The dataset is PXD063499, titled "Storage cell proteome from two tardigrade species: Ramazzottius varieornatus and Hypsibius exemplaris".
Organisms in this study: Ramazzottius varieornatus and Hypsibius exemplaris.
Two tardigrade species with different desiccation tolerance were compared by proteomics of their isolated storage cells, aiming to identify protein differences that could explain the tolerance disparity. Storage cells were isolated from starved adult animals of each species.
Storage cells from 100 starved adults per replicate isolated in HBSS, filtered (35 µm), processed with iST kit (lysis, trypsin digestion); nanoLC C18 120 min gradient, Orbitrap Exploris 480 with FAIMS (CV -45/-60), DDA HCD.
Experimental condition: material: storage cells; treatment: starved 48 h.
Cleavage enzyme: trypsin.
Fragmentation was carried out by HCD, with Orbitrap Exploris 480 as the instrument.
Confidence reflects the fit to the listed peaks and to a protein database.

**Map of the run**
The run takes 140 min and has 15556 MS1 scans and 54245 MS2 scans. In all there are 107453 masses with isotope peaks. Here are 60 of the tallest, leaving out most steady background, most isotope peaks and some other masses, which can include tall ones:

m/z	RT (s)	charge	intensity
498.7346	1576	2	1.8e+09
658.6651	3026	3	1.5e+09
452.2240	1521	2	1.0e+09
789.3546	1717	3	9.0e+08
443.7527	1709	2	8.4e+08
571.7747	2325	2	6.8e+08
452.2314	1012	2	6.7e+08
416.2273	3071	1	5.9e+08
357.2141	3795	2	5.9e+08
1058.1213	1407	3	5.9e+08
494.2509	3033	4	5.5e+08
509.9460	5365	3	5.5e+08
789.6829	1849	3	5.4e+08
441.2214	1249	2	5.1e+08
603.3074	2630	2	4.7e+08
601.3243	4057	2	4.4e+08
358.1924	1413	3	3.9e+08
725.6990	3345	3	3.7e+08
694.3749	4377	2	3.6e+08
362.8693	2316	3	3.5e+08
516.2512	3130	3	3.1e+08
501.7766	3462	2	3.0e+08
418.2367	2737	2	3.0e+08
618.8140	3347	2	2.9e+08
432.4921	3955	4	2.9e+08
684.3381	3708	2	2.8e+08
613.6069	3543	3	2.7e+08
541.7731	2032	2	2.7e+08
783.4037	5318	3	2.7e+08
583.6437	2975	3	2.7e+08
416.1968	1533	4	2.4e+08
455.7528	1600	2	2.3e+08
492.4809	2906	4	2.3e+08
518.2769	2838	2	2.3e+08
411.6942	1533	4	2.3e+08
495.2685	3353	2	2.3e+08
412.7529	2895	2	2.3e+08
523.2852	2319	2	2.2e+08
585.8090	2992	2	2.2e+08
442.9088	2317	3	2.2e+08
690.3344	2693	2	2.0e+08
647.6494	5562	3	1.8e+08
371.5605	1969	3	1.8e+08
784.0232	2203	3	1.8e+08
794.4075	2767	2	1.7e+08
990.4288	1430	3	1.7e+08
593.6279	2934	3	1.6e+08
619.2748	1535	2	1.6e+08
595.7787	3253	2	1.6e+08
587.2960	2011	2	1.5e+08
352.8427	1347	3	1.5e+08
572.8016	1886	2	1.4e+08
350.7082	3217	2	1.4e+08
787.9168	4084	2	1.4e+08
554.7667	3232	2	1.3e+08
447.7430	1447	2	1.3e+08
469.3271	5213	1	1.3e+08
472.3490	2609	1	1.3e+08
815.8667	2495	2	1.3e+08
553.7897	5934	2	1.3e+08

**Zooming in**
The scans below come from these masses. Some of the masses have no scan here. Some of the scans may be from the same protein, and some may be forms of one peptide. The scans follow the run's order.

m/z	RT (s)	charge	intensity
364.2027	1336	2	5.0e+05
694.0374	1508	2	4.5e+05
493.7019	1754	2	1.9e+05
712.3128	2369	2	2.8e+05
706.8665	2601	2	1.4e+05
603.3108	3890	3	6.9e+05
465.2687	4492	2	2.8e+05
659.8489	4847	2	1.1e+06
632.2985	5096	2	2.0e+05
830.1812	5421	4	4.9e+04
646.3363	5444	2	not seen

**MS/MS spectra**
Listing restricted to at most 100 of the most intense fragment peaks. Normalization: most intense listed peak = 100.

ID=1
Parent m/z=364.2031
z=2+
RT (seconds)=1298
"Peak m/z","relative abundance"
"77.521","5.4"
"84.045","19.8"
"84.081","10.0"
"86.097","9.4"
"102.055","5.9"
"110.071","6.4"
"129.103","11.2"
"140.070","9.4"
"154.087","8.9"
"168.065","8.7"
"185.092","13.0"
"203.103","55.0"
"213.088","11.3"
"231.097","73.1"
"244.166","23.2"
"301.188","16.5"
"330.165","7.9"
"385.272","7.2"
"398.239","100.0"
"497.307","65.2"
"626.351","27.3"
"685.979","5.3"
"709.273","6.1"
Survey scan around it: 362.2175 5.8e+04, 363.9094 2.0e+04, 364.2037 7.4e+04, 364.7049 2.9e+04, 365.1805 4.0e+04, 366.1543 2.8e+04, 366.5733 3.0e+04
Likeliest peptide: TEVPGPK - secure
Protein: (S)-3-amino-2-methylpropionate transaminase (RvY_12800-1, A0A1D1VKR1)
Fragment ions:
84.045 → imm E-H2O
84.081 → imm K-NH3
102.055 → imm E
129.103 → y1-H2O
203.103 → a2
213.088 → b2-H2O
231.097 → b2
244.166 → y2
301.188 → y3
330.165 → b3
398.239 → y4
497.307 → y5
626.351 → y6

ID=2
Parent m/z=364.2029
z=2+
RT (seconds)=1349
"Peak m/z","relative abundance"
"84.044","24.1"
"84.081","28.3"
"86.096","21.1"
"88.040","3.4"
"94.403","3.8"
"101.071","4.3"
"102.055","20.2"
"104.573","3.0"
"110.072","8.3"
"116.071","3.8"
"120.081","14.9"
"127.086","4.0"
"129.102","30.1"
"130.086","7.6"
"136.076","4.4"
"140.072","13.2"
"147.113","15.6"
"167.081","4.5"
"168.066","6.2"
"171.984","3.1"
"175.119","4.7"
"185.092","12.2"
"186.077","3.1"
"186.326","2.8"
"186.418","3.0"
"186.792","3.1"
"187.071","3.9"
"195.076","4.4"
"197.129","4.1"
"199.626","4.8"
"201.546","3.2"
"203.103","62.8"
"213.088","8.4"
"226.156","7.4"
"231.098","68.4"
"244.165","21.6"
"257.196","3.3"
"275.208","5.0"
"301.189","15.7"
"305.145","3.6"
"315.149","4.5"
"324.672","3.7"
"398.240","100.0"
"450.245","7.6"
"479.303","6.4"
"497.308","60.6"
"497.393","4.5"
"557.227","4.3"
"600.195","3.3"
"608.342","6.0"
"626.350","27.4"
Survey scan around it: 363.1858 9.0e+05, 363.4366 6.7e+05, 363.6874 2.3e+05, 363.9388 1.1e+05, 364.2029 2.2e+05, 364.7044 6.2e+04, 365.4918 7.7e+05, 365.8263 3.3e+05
Same precursor as scan 1. The peaks in common include that scan's b2, y2, y3, y4, y5 and y6.
Likeliest peptide: TEVPGPK - secure
Protein: (S)-3-amino-2-methylpropionate transaminase (RvY_12800-1, A0A1D1VKR1)
Fragment ions:
84.044 → imm E-H2O
84.081 → imm K-NH3
102.055 → imm E
129.102 → y1-H2O
130.086 → y1-NH3
147.113 → y1
197.129 → int VP
199.626 → y4 2+
203.103 → a2
213.088 → b2-H2O
226.156 → y2-H2O
231.098 → b2
244.165 → y2
301.189 → y3
398.240 → y4
497.308 → y5
608.342 → y6-H2O
626.350 → y6

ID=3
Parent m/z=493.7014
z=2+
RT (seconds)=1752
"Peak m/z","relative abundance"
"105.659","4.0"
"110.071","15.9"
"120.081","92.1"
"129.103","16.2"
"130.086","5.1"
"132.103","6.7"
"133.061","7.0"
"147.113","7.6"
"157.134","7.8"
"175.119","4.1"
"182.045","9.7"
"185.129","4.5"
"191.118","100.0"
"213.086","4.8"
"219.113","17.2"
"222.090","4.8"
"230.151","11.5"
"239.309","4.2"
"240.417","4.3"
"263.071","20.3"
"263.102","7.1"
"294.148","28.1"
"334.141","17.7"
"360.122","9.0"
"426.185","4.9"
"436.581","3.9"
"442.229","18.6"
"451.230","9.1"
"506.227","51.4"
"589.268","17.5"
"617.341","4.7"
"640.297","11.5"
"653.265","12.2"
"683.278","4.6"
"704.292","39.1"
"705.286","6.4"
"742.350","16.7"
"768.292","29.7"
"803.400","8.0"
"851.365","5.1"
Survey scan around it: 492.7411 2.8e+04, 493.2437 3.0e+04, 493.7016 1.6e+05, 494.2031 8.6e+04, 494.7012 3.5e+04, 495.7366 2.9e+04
Likeliest peptide: AFDM[Oxidation]PDM[Oxidation]K - favoured
Protein: (S)-3-amino-2-methylpropionate transaminase (RvY_12800-1, A0A1D1VKR1), if the peptide is right
Fragment ions:
120.081 → imm F
129.103 → y1-H2O
130.086 → y1-NH3
147.113 → y1
191.118 → a2
213.086 → int PD
219.113 → b2
230.151 → y2-CH4SO
263.071 → int DM[Oxidation]
263.102 → int FD
294.148 → y2
334.141 → b3
360.122 → int DM[Oxidation]P
442.229 → y4-CH4SO
506.227 → y4
589.268 → y5-CH4SO
653.265 → y5
704.292 → y6-CH4SO
768.292 → y6
851.365 → y7-CH4SO

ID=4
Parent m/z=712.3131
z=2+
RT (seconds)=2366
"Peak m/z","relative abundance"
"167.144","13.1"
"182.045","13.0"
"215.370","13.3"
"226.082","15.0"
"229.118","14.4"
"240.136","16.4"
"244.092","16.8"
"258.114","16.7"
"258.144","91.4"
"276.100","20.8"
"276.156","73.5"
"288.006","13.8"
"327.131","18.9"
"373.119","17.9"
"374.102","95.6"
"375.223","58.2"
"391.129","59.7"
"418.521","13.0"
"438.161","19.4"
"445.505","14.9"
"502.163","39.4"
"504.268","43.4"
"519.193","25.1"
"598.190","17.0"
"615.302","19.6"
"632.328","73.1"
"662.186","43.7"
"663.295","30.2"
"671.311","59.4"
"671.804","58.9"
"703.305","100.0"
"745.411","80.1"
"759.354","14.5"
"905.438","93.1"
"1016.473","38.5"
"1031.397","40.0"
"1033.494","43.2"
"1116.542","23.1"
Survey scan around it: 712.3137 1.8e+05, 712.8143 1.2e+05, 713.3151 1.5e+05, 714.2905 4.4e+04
Likeliest peptide: QDM[Oxidation]QC[Carbamidomethyl]LQEVEK - secure
Protein: (S)-3-amino-2-methylpropionate transaminase (RvY_12800-1, A0A1D1VKR1)
Fragment ions:
226.082 → b2-H2O
229.118 → int EV
244.092 → b2
258.144 → y2-H2O
276.100 → int M[Oxidation]Q
276.156 → y2
327.131 → b3-CH4SO
373.119 → b3-H2O
374.102 → b3-NH3
375.223 → y3
391.129 → b3
502.163 → b4-NH3
504.268 → y4
519.193 → b4
615.302 → y5-NH3
632.328 → y5
662.186 → b5-NH3
703.305 → parent-H2O 2+
745.411 → y6
905.438 → y7
1016.473 → y8-NH3
1031.397 → b8-H2O
1033.494 → y8
1116.542 → y9-CH4SO

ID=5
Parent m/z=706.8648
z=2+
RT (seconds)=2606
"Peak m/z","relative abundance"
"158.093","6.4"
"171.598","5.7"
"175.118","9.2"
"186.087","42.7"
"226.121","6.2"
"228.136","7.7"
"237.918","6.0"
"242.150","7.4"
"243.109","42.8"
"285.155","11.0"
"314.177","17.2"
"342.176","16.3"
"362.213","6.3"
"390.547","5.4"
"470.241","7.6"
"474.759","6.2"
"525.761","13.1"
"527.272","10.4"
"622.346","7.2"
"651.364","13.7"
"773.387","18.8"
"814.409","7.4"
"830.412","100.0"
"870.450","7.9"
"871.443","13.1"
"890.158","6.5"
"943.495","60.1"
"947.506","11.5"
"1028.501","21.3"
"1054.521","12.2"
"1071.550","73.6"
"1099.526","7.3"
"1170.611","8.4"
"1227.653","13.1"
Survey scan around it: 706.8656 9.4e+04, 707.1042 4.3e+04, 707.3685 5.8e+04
Likeliest peptide: NAGVQIGGSGPNSVR - secure
Protein: (S)-3-amino-2-methylpropionate transaminase (RvY_12800-1, A0A1D1VKR1)
Fragment ions:
158.093 → a2
175.118 → y1
186.087 → b2
228.136 → int VQ
242.150 → int QI
243.109 → b3
285.155 → int GVQ
342.176 → b4
470.241 → b5
527.272 → y11-H2O 2+
773.387 → y8
830.412 → y9
943.495 → y10
1054.521 → y11-NH3
1071.550 → y11
1170.611 → y12
1227.653 → y13

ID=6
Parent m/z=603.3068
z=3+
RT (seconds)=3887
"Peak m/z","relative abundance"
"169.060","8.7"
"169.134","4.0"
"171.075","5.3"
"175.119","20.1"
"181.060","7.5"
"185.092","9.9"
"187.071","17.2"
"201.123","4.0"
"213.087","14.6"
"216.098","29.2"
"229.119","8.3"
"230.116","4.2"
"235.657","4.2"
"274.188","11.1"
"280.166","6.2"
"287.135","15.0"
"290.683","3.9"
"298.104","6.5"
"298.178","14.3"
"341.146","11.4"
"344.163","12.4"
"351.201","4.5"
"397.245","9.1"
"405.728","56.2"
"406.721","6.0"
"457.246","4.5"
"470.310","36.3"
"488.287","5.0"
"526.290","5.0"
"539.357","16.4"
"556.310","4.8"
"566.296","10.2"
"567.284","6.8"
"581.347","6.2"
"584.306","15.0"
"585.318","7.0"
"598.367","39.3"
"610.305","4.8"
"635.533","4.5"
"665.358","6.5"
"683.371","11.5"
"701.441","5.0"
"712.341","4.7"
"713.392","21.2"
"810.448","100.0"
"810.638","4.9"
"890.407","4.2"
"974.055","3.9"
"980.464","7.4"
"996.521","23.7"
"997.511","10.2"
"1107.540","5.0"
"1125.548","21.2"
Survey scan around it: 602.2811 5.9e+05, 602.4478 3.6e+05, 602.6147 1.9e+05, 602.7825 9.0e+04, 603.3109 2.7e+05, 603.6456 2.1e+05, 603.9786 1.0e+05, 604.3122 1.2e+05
Likeliest peptide: SQAPSLVEGEPDQPVVR - probable
Protein: (S)-3-amino-2-methylpropionate transaminase (RvY_12800-1, A0A1D1VKR1)
Fragment ions:
169.060 → int EG-H2O
175.119 → y1
185.092 → int PS
187.071 → int EG
201.123 → int SL
213.087 → int PD
216.098 → b2
229.119 → int VE
235.657 → y4 2+
274.188 → y2
280.166 → int PSL-H2O
287.135 → b3
298.178 → int PSL
341.146 → int PDQ
397.245 → int PSLV
405.728 → y7 2+
470.310 → y4
526.290 → int PSLVE
556.310 → a6
566.296 → b6-H2O
581.347 → y5-NH3
584.306 → b6
598.367 → y5
665.358 → b7-H2O
683.371 → b7
713.392 → y6
810.448 → y7
980.464 → b10-H2O
996.521 → y9
1107.540 → y10-H2O
1125.548 → y10

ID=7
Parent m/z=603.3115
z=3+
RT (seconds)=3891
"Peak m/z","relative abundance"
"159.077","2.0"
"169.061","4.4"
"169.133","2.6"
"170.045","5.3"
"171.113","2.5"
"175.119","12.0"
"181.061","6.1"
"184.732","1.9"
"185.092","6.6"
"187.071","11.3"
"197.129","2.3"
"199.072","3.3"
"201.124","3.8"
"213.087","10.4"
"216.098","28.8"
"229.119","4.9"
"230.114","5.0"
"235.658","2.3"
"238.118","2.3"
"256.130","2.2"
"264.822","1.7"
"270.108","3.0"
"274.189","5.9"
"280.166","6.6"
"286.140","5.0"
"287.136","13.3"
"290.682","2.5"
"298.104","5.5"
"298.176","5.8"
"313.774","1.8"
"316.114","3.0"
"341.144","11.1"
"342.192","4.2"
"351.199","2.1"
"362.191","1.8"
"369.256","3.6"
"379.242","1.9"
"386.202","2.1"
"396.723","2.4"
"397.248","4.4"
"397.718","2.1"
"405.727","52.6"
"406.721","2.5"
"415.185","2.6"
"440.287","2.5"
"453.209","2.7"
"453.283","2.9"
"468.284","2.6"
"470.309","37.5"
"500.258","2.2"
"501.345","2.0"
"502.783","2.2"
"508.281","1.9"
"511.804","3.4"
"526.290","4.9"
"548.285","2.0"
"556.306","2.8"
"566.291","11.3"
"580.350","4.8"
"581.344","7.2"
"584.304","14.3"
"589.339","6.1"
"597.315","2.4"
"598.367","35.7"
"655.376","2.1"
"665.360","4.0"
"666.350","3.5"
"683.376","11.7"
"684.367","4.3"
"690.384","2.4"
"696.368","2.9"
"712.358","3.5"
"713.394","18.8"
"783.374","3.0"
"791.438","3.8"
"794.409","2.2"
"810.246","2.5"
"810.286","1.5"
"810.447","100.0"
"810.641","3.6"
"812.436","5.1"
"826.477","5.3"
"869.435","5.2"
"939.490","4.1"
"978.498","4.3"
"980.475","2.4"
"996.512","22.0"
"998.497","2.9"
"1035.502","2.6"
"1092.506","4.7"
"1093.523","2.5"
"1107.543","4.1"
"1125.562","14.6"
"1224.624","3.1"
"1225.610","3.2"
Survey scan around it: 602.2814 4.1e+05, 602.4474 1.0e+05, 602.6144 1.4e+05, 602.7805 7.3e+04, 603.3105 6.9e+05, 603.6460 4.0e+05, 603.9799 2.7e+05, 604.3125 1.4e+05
Same precursor as scan 6 and at about the same time. The peaks in common include scan 6's y4, y4 2+, y5, y6, y7, y7 2+, y9 and y10.
Likeliest peptide: SQAPSLVEGEPDQPVVR - secure
Protein: (S)-3-amino-2-methylpropionate transaminase (RvY_12800-1, A0A1D1VKR1)
Fragment ions:
159.077 → int EG-CO
169.061 → int EG-H2O
169.133 → int PV-CO
175.119 → y1
185.092 → int PS
187.071 → int EG
197.129 → int PV
199.072 → b2-NH3
201.124 → int SL
213.087 → int PD
216.098 → b2
229.119 → int VE
235.658 → y4 2+
238.118 → int APS-H2O
256.130 → int APS
270.108 → b3-NH3
274.189 → y2
280.166 → int PSL-H2O
286.140 → int VEG
287.136 → b3
298.104 → int EGE-H2O
298.176 → int PSL
316.114 → int EGE
341.144 → int PDQ
396.723 → y7-H2O 2+
397.248 → int PSLV
405.727 → y7 2+
415.185 → int VEGE
453.209 → b5-H2O
453.283 → y4-NH3
470.309 → y4
526.290 → int PSLVE
556.306 → a6
566.291 → b6-H2O
581.344 → y5-NH3
584.304 → b6
598.367 → y5
655.376 → a7
665.360 → b7-H2O
666.350 → b7-NH3
683.376 → b7
696.368 → y6-NH3
713.394 → y6
794.409 → b8-H2O
810.447 → y7
869.435 → b9
939.490 → y8
978.498 → y9-H2O
980.475 → b10-H2O
996.512 → y9
1107.543 → y10-H2O
1125.562 → y10
1224.624 → y11

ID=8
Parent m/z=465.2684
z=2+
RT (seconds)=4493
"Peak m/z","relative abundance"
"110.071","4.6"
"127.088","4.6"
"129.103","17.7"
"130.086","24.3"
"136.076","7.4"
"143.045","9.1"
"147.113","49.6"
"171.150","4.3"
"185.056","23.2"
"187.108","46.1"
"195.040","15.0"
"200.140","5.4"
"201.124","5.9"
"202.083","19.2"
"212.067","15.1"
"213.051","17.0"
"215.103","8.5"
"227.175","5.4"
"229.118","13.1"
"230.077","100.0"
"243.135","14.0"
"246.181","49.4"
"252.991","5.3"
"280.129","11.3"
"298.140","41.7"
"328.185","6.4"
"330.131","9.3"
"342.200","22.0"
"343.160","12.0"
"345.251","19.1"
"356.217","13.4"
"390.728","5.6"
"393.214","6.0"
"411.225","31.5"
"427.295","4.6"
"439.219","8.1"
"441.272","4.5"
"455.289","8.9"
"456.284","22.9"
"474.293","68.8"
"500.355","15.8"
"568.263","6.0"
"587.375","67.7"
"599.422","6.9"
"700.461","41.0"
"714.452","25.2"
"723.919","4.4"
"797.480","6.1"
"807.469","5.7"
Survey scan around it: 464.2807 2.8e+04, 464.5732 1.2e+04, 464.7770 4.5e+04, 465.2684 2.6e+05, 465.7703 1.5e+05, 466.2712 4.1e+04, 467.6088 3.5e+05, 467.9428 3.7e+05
Likeliest peptide: DNLLEVVK - secure
Protein: (S)-3-amino-2-methylpropionate transaminase (RvY_12800-1, A0A1D1VKR1)
Fragment ions:
129.103 → y1-H2O
130.086 → y1-NH3
147.113 → y1
201.124 → int EV-CO
202.083 → a2
212.067 → b2-H2O
213.051 → b2-NH3
227.175 → int LL
229.118 → int EV
230.077 → b2
243.135 → int LE
246.181 → y2
328.185 → int EVV
342.200 → int LEV
343.160 → b3
345.251 → y3
356.217 → int LLE
439.219 → b4-NH3
441.272 → int LEVV
455.289 → int LLEV
456.284 → y4-H2O
474.293 → y4
568.263 → b5-NH3
587.375 → y5
700.461 → y6
797.480 → y7-NH3

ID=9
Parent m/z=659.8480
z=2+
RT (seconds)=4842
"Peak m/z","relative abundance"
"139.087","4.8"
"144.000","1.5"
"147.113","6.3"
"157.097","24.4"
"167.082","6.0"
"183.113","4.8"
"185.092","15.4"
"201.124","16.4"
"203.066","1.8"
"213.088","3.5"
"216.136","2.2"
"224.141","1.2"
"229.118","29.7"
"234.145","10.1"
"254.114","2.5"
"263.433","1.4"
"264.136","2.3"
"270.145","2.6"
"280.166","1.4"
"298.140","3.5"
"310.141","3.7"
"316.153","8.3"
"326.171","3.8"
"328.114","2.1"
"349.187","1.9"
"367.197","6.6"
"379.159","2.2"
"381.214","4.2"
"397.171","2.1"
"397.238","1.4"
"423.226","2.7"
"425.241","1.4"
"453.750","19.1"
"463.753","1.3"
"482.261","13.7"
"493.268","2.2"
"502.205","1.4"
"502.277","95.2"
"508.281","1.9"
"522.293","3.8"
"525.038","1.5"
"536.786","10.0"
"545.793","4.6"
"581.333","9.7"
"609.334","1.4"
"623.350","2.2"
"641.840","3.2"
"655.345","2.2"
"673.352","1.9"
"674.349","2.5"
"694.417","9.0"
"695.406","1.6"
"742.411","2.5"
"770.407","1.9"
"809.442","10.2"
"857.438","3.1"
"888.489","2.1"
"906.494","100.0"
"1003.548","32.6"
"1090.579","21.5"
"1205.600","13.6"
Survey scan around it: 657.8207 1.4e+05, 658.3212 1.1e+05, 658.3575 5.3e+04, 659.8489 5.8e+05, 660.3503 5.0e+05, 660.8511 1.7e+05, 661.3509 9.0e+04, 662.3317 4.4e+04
Likeliest peptide: LDSPPDIVTFSK - secure
Protein: (S)-3-amino-2-methylpropionate transaminase (RvY_12800-1, A0A1D1VKR1)
Fragment ions:
147.113 → y1
157.097 → int SP-CO
167.082 → int SP-H2O
185.092 → int SP
201.124 → a2
203.066 → int DS
213.088 → int PD
216.136 → y2-H2O
229.118 → b2
234.145 → y2
298.140 → b3-H2O
310.141 → int PPD
316.153 → b3
326.171 → int PDI
381.214 → y3
397.171 → int DSPP
423.226 → int PPDI
425.241 → int PDIV
453.750 → y8 2+
482.261 → y4
493.268 → y9-H2O 2+
502.277 → y9 2+
522.293 → int PPDIV
536.786 → y10-H2O 2+
545.793 → y10 2+
581.333 → y5
673.352 → int PDIVTF
694.417 → y6
809.442 → y7
888.489 → y8-H2O
906.494 → y8
1003.548 → y9
1090.579 → y10
1205.600 → y11

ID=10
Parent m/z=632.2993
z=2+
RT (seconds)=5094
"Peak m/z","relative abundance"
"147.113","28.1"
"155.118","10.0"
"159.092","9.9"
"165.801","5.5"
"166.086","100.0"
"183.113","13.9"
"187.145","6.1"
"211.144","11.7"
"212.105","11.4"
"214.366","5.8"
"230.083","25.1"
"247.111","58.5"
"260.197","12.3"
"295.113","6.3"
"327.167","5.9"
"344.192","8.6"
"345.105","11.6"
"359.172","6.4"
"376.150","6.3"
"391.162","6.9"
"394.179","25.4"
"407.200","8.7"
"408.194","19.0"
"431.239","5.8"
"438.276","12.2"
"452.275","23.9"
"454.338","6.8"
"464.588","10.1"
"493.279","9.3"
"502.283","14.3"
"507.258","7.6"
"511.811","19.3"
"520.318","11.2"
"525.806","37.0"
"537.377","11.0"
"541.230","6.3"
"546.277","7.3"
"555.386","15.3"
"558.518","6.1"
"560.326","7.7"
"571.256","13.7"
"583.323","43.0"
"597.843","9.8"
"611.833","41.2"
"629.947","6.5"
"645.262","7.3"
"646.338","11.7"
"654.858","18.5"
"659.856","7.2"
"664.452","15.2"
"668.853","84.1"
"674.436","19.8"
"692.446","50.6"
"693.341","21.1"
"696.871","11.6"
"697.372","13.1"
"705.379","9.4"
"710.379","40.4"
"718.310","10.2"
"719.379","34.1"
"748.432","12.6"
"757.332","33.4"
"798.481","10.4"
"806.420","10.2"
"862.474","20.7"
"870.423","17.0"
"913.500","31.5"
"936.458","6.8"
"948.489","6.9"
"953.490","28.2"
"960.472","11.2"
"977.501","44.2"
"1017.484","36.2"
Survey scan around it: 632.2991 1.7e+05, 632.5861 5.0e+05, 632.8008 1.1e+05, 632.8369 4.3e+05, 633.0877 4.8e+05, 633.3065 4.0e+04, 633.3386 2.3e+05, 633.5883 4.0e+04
Likeliest peptide: VM[Oxidation]FIWYNM[Oxidation]K - secure
Protein: (S)-3-amino-2-methylpropionate transaminase (RvY_12800-1, A0A1D1VKR1)
Fragment ions:
147.113 → y1
159.092 → imm W
183.113 → b2-CH4SO
247.111 → b2
344.192 → y3-CH4SO
391.162 → y3-NH3
394.179 → b3
408.194 → y3
507.258 → b4
571.256 → y4
693.341 → b5
757.332 → y5
806.420 → y6-CH4SO
870.423 → y6
953.490 → y7-CH4SO
1017.484 → y7

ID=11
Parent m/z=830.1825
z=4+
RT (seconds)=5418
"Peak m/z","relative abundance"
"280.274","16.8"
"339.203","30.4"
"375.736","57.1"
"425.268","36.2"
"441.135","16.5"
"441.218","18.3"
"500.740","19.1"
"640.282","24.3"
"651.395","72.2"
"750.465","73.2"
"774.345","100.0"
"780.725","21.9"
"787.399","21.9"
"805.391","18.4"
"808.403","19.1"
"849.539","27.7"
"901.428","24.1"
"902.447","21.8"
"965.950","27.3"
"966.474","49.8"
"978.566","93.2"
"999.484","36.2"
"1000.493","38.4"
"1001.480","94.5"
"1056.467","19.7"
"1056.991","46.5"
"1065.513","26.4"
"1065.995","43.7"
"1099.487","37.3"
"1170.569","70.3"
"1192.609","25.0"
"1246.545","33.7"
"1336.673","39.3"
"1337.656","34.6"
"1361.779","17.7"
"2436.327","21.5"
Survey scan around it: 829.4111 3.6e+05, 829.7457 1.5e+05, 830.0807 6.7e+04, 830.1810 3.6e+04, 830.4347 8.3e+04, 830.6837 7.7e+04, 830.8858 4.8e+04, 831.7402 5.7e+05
Likeliest peptide: GRPVAGIVVEPIQAEGGDVHGSPEFFQQLQR - probable
Protein: (S)-3-amino-2-methylpropionate transaminase (RvY_12800-1, A0A1D1VKR1)
Fragment ions:
339.203 → int PIQ
375.736 → b8 2+
425.268 → b9 2+
651.395 → b7
750.465 → b8
780.725 → y21 3+
849.539 → b9
901.428 → y16 2+
965.950 → y17 2+
978.566 → b10
1001.480 → y18 2+
1056.991 → y19-NH3 2+
1065.513 → y19 2+
1170.569 → y21 2+
1192.609 → y9
1336.673 → y11

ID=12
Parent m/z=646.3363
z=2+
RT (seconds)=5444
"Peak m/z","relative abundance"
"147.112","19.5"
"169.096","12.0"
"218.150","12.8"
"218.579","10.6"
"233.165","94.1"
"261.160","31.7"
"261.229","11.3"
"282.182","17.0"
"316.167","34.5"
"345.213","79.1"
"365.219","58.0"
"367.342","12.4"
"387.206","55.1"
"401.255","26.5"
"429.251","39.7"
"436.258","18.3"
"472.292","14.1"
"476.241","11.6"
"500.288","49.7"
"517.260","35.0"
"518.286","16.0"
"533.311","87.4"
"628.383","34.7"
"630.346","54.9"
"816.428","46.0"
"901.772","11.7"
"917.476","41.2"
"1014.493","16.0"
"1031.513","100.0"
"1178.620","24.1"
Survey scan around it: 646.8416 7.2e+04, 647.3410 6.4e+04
Likeliest peptide: IFNTWLGDPTK - secure
Protein: (S)-3-amino-2-methylpropionate transaminase (RvY_12800-1, A0A1D1VKR1)
Fragment ions:
147.112 → y1
233.165 → a2
261.160 → b2
345.213 → y3
517.260 → y5
630.346 → y6
816.428 → y7
917.476 → y8
1014.493 → y9-NH3
1031.513 → y9

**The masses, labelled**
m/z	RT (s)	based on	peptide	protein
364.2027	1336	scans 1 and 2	TEVPGPK	(S)-3-amino-2-methylpropionate transaminase (A0A1D1VKR1)
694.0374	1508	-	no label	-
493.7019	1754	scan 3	AFDM[Oxidation]PDM[Oxidation]K (uncertain)	(S)-3-amino-2-methylpropionate transaminase (A0A1D1VKR1), if the peptide is right
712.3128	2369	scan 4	QDM[Oxidation]QC[Carbamidomethyl]LQEVEK	(S)-3-amino-2-methylpropionate transaminase (A0A1D1VKR1)
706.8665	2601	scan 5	NAGVQIGGSGPNSVR	(S)-3-amino-2-methylpropionate transaminase (A0A1D1VKR1)
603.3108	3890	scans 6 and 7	SQAPSLVEGEPDQPVVR	(S)-3-amino-2-methylpropionate transaminase (A0A1D1VKR1)
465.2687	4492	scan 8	DNLLEVVK	(S)-3-amino-2-methylpropionate transaminase (A0A1D1VKR1)
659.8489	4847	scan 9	LDSPPDIVTFSK	(S)-3-amino-2-methylpropionate transaminase (A0A1D1VKR1)
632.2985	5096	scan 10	VM[Oxidation]FIWYNM[Oxidation]K	(S)-3-amino-2-methylpropionate transaminase (A0A1D1VKR1)
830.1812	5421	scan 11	GRPVAGIVVEPIQAEGGDVHGSPEFFQQLQR	(S)-3-amino-2-methylpropionate transaminase (A0A1D1VKR1)
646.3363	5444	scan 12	IFNTWLGDPTK	(S)-3-amino-2-methylpropionate transaminase (A0A1D1VKR1)

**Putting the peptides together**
- Scans 1, 2, 4, 5, 6, 7, 8, 9, 10, 11 and 12: 9 peptides of (S)-3-amino-2-methylpropionate transaminase (RvY_12800-1, A0A1D1VKR1). These scans cover residues 37-60, 180-188, 271-281, 290-320, 352-363, 384-394, 408-415 and 465-479 of its 506 residues. Scan 3 may belong here too.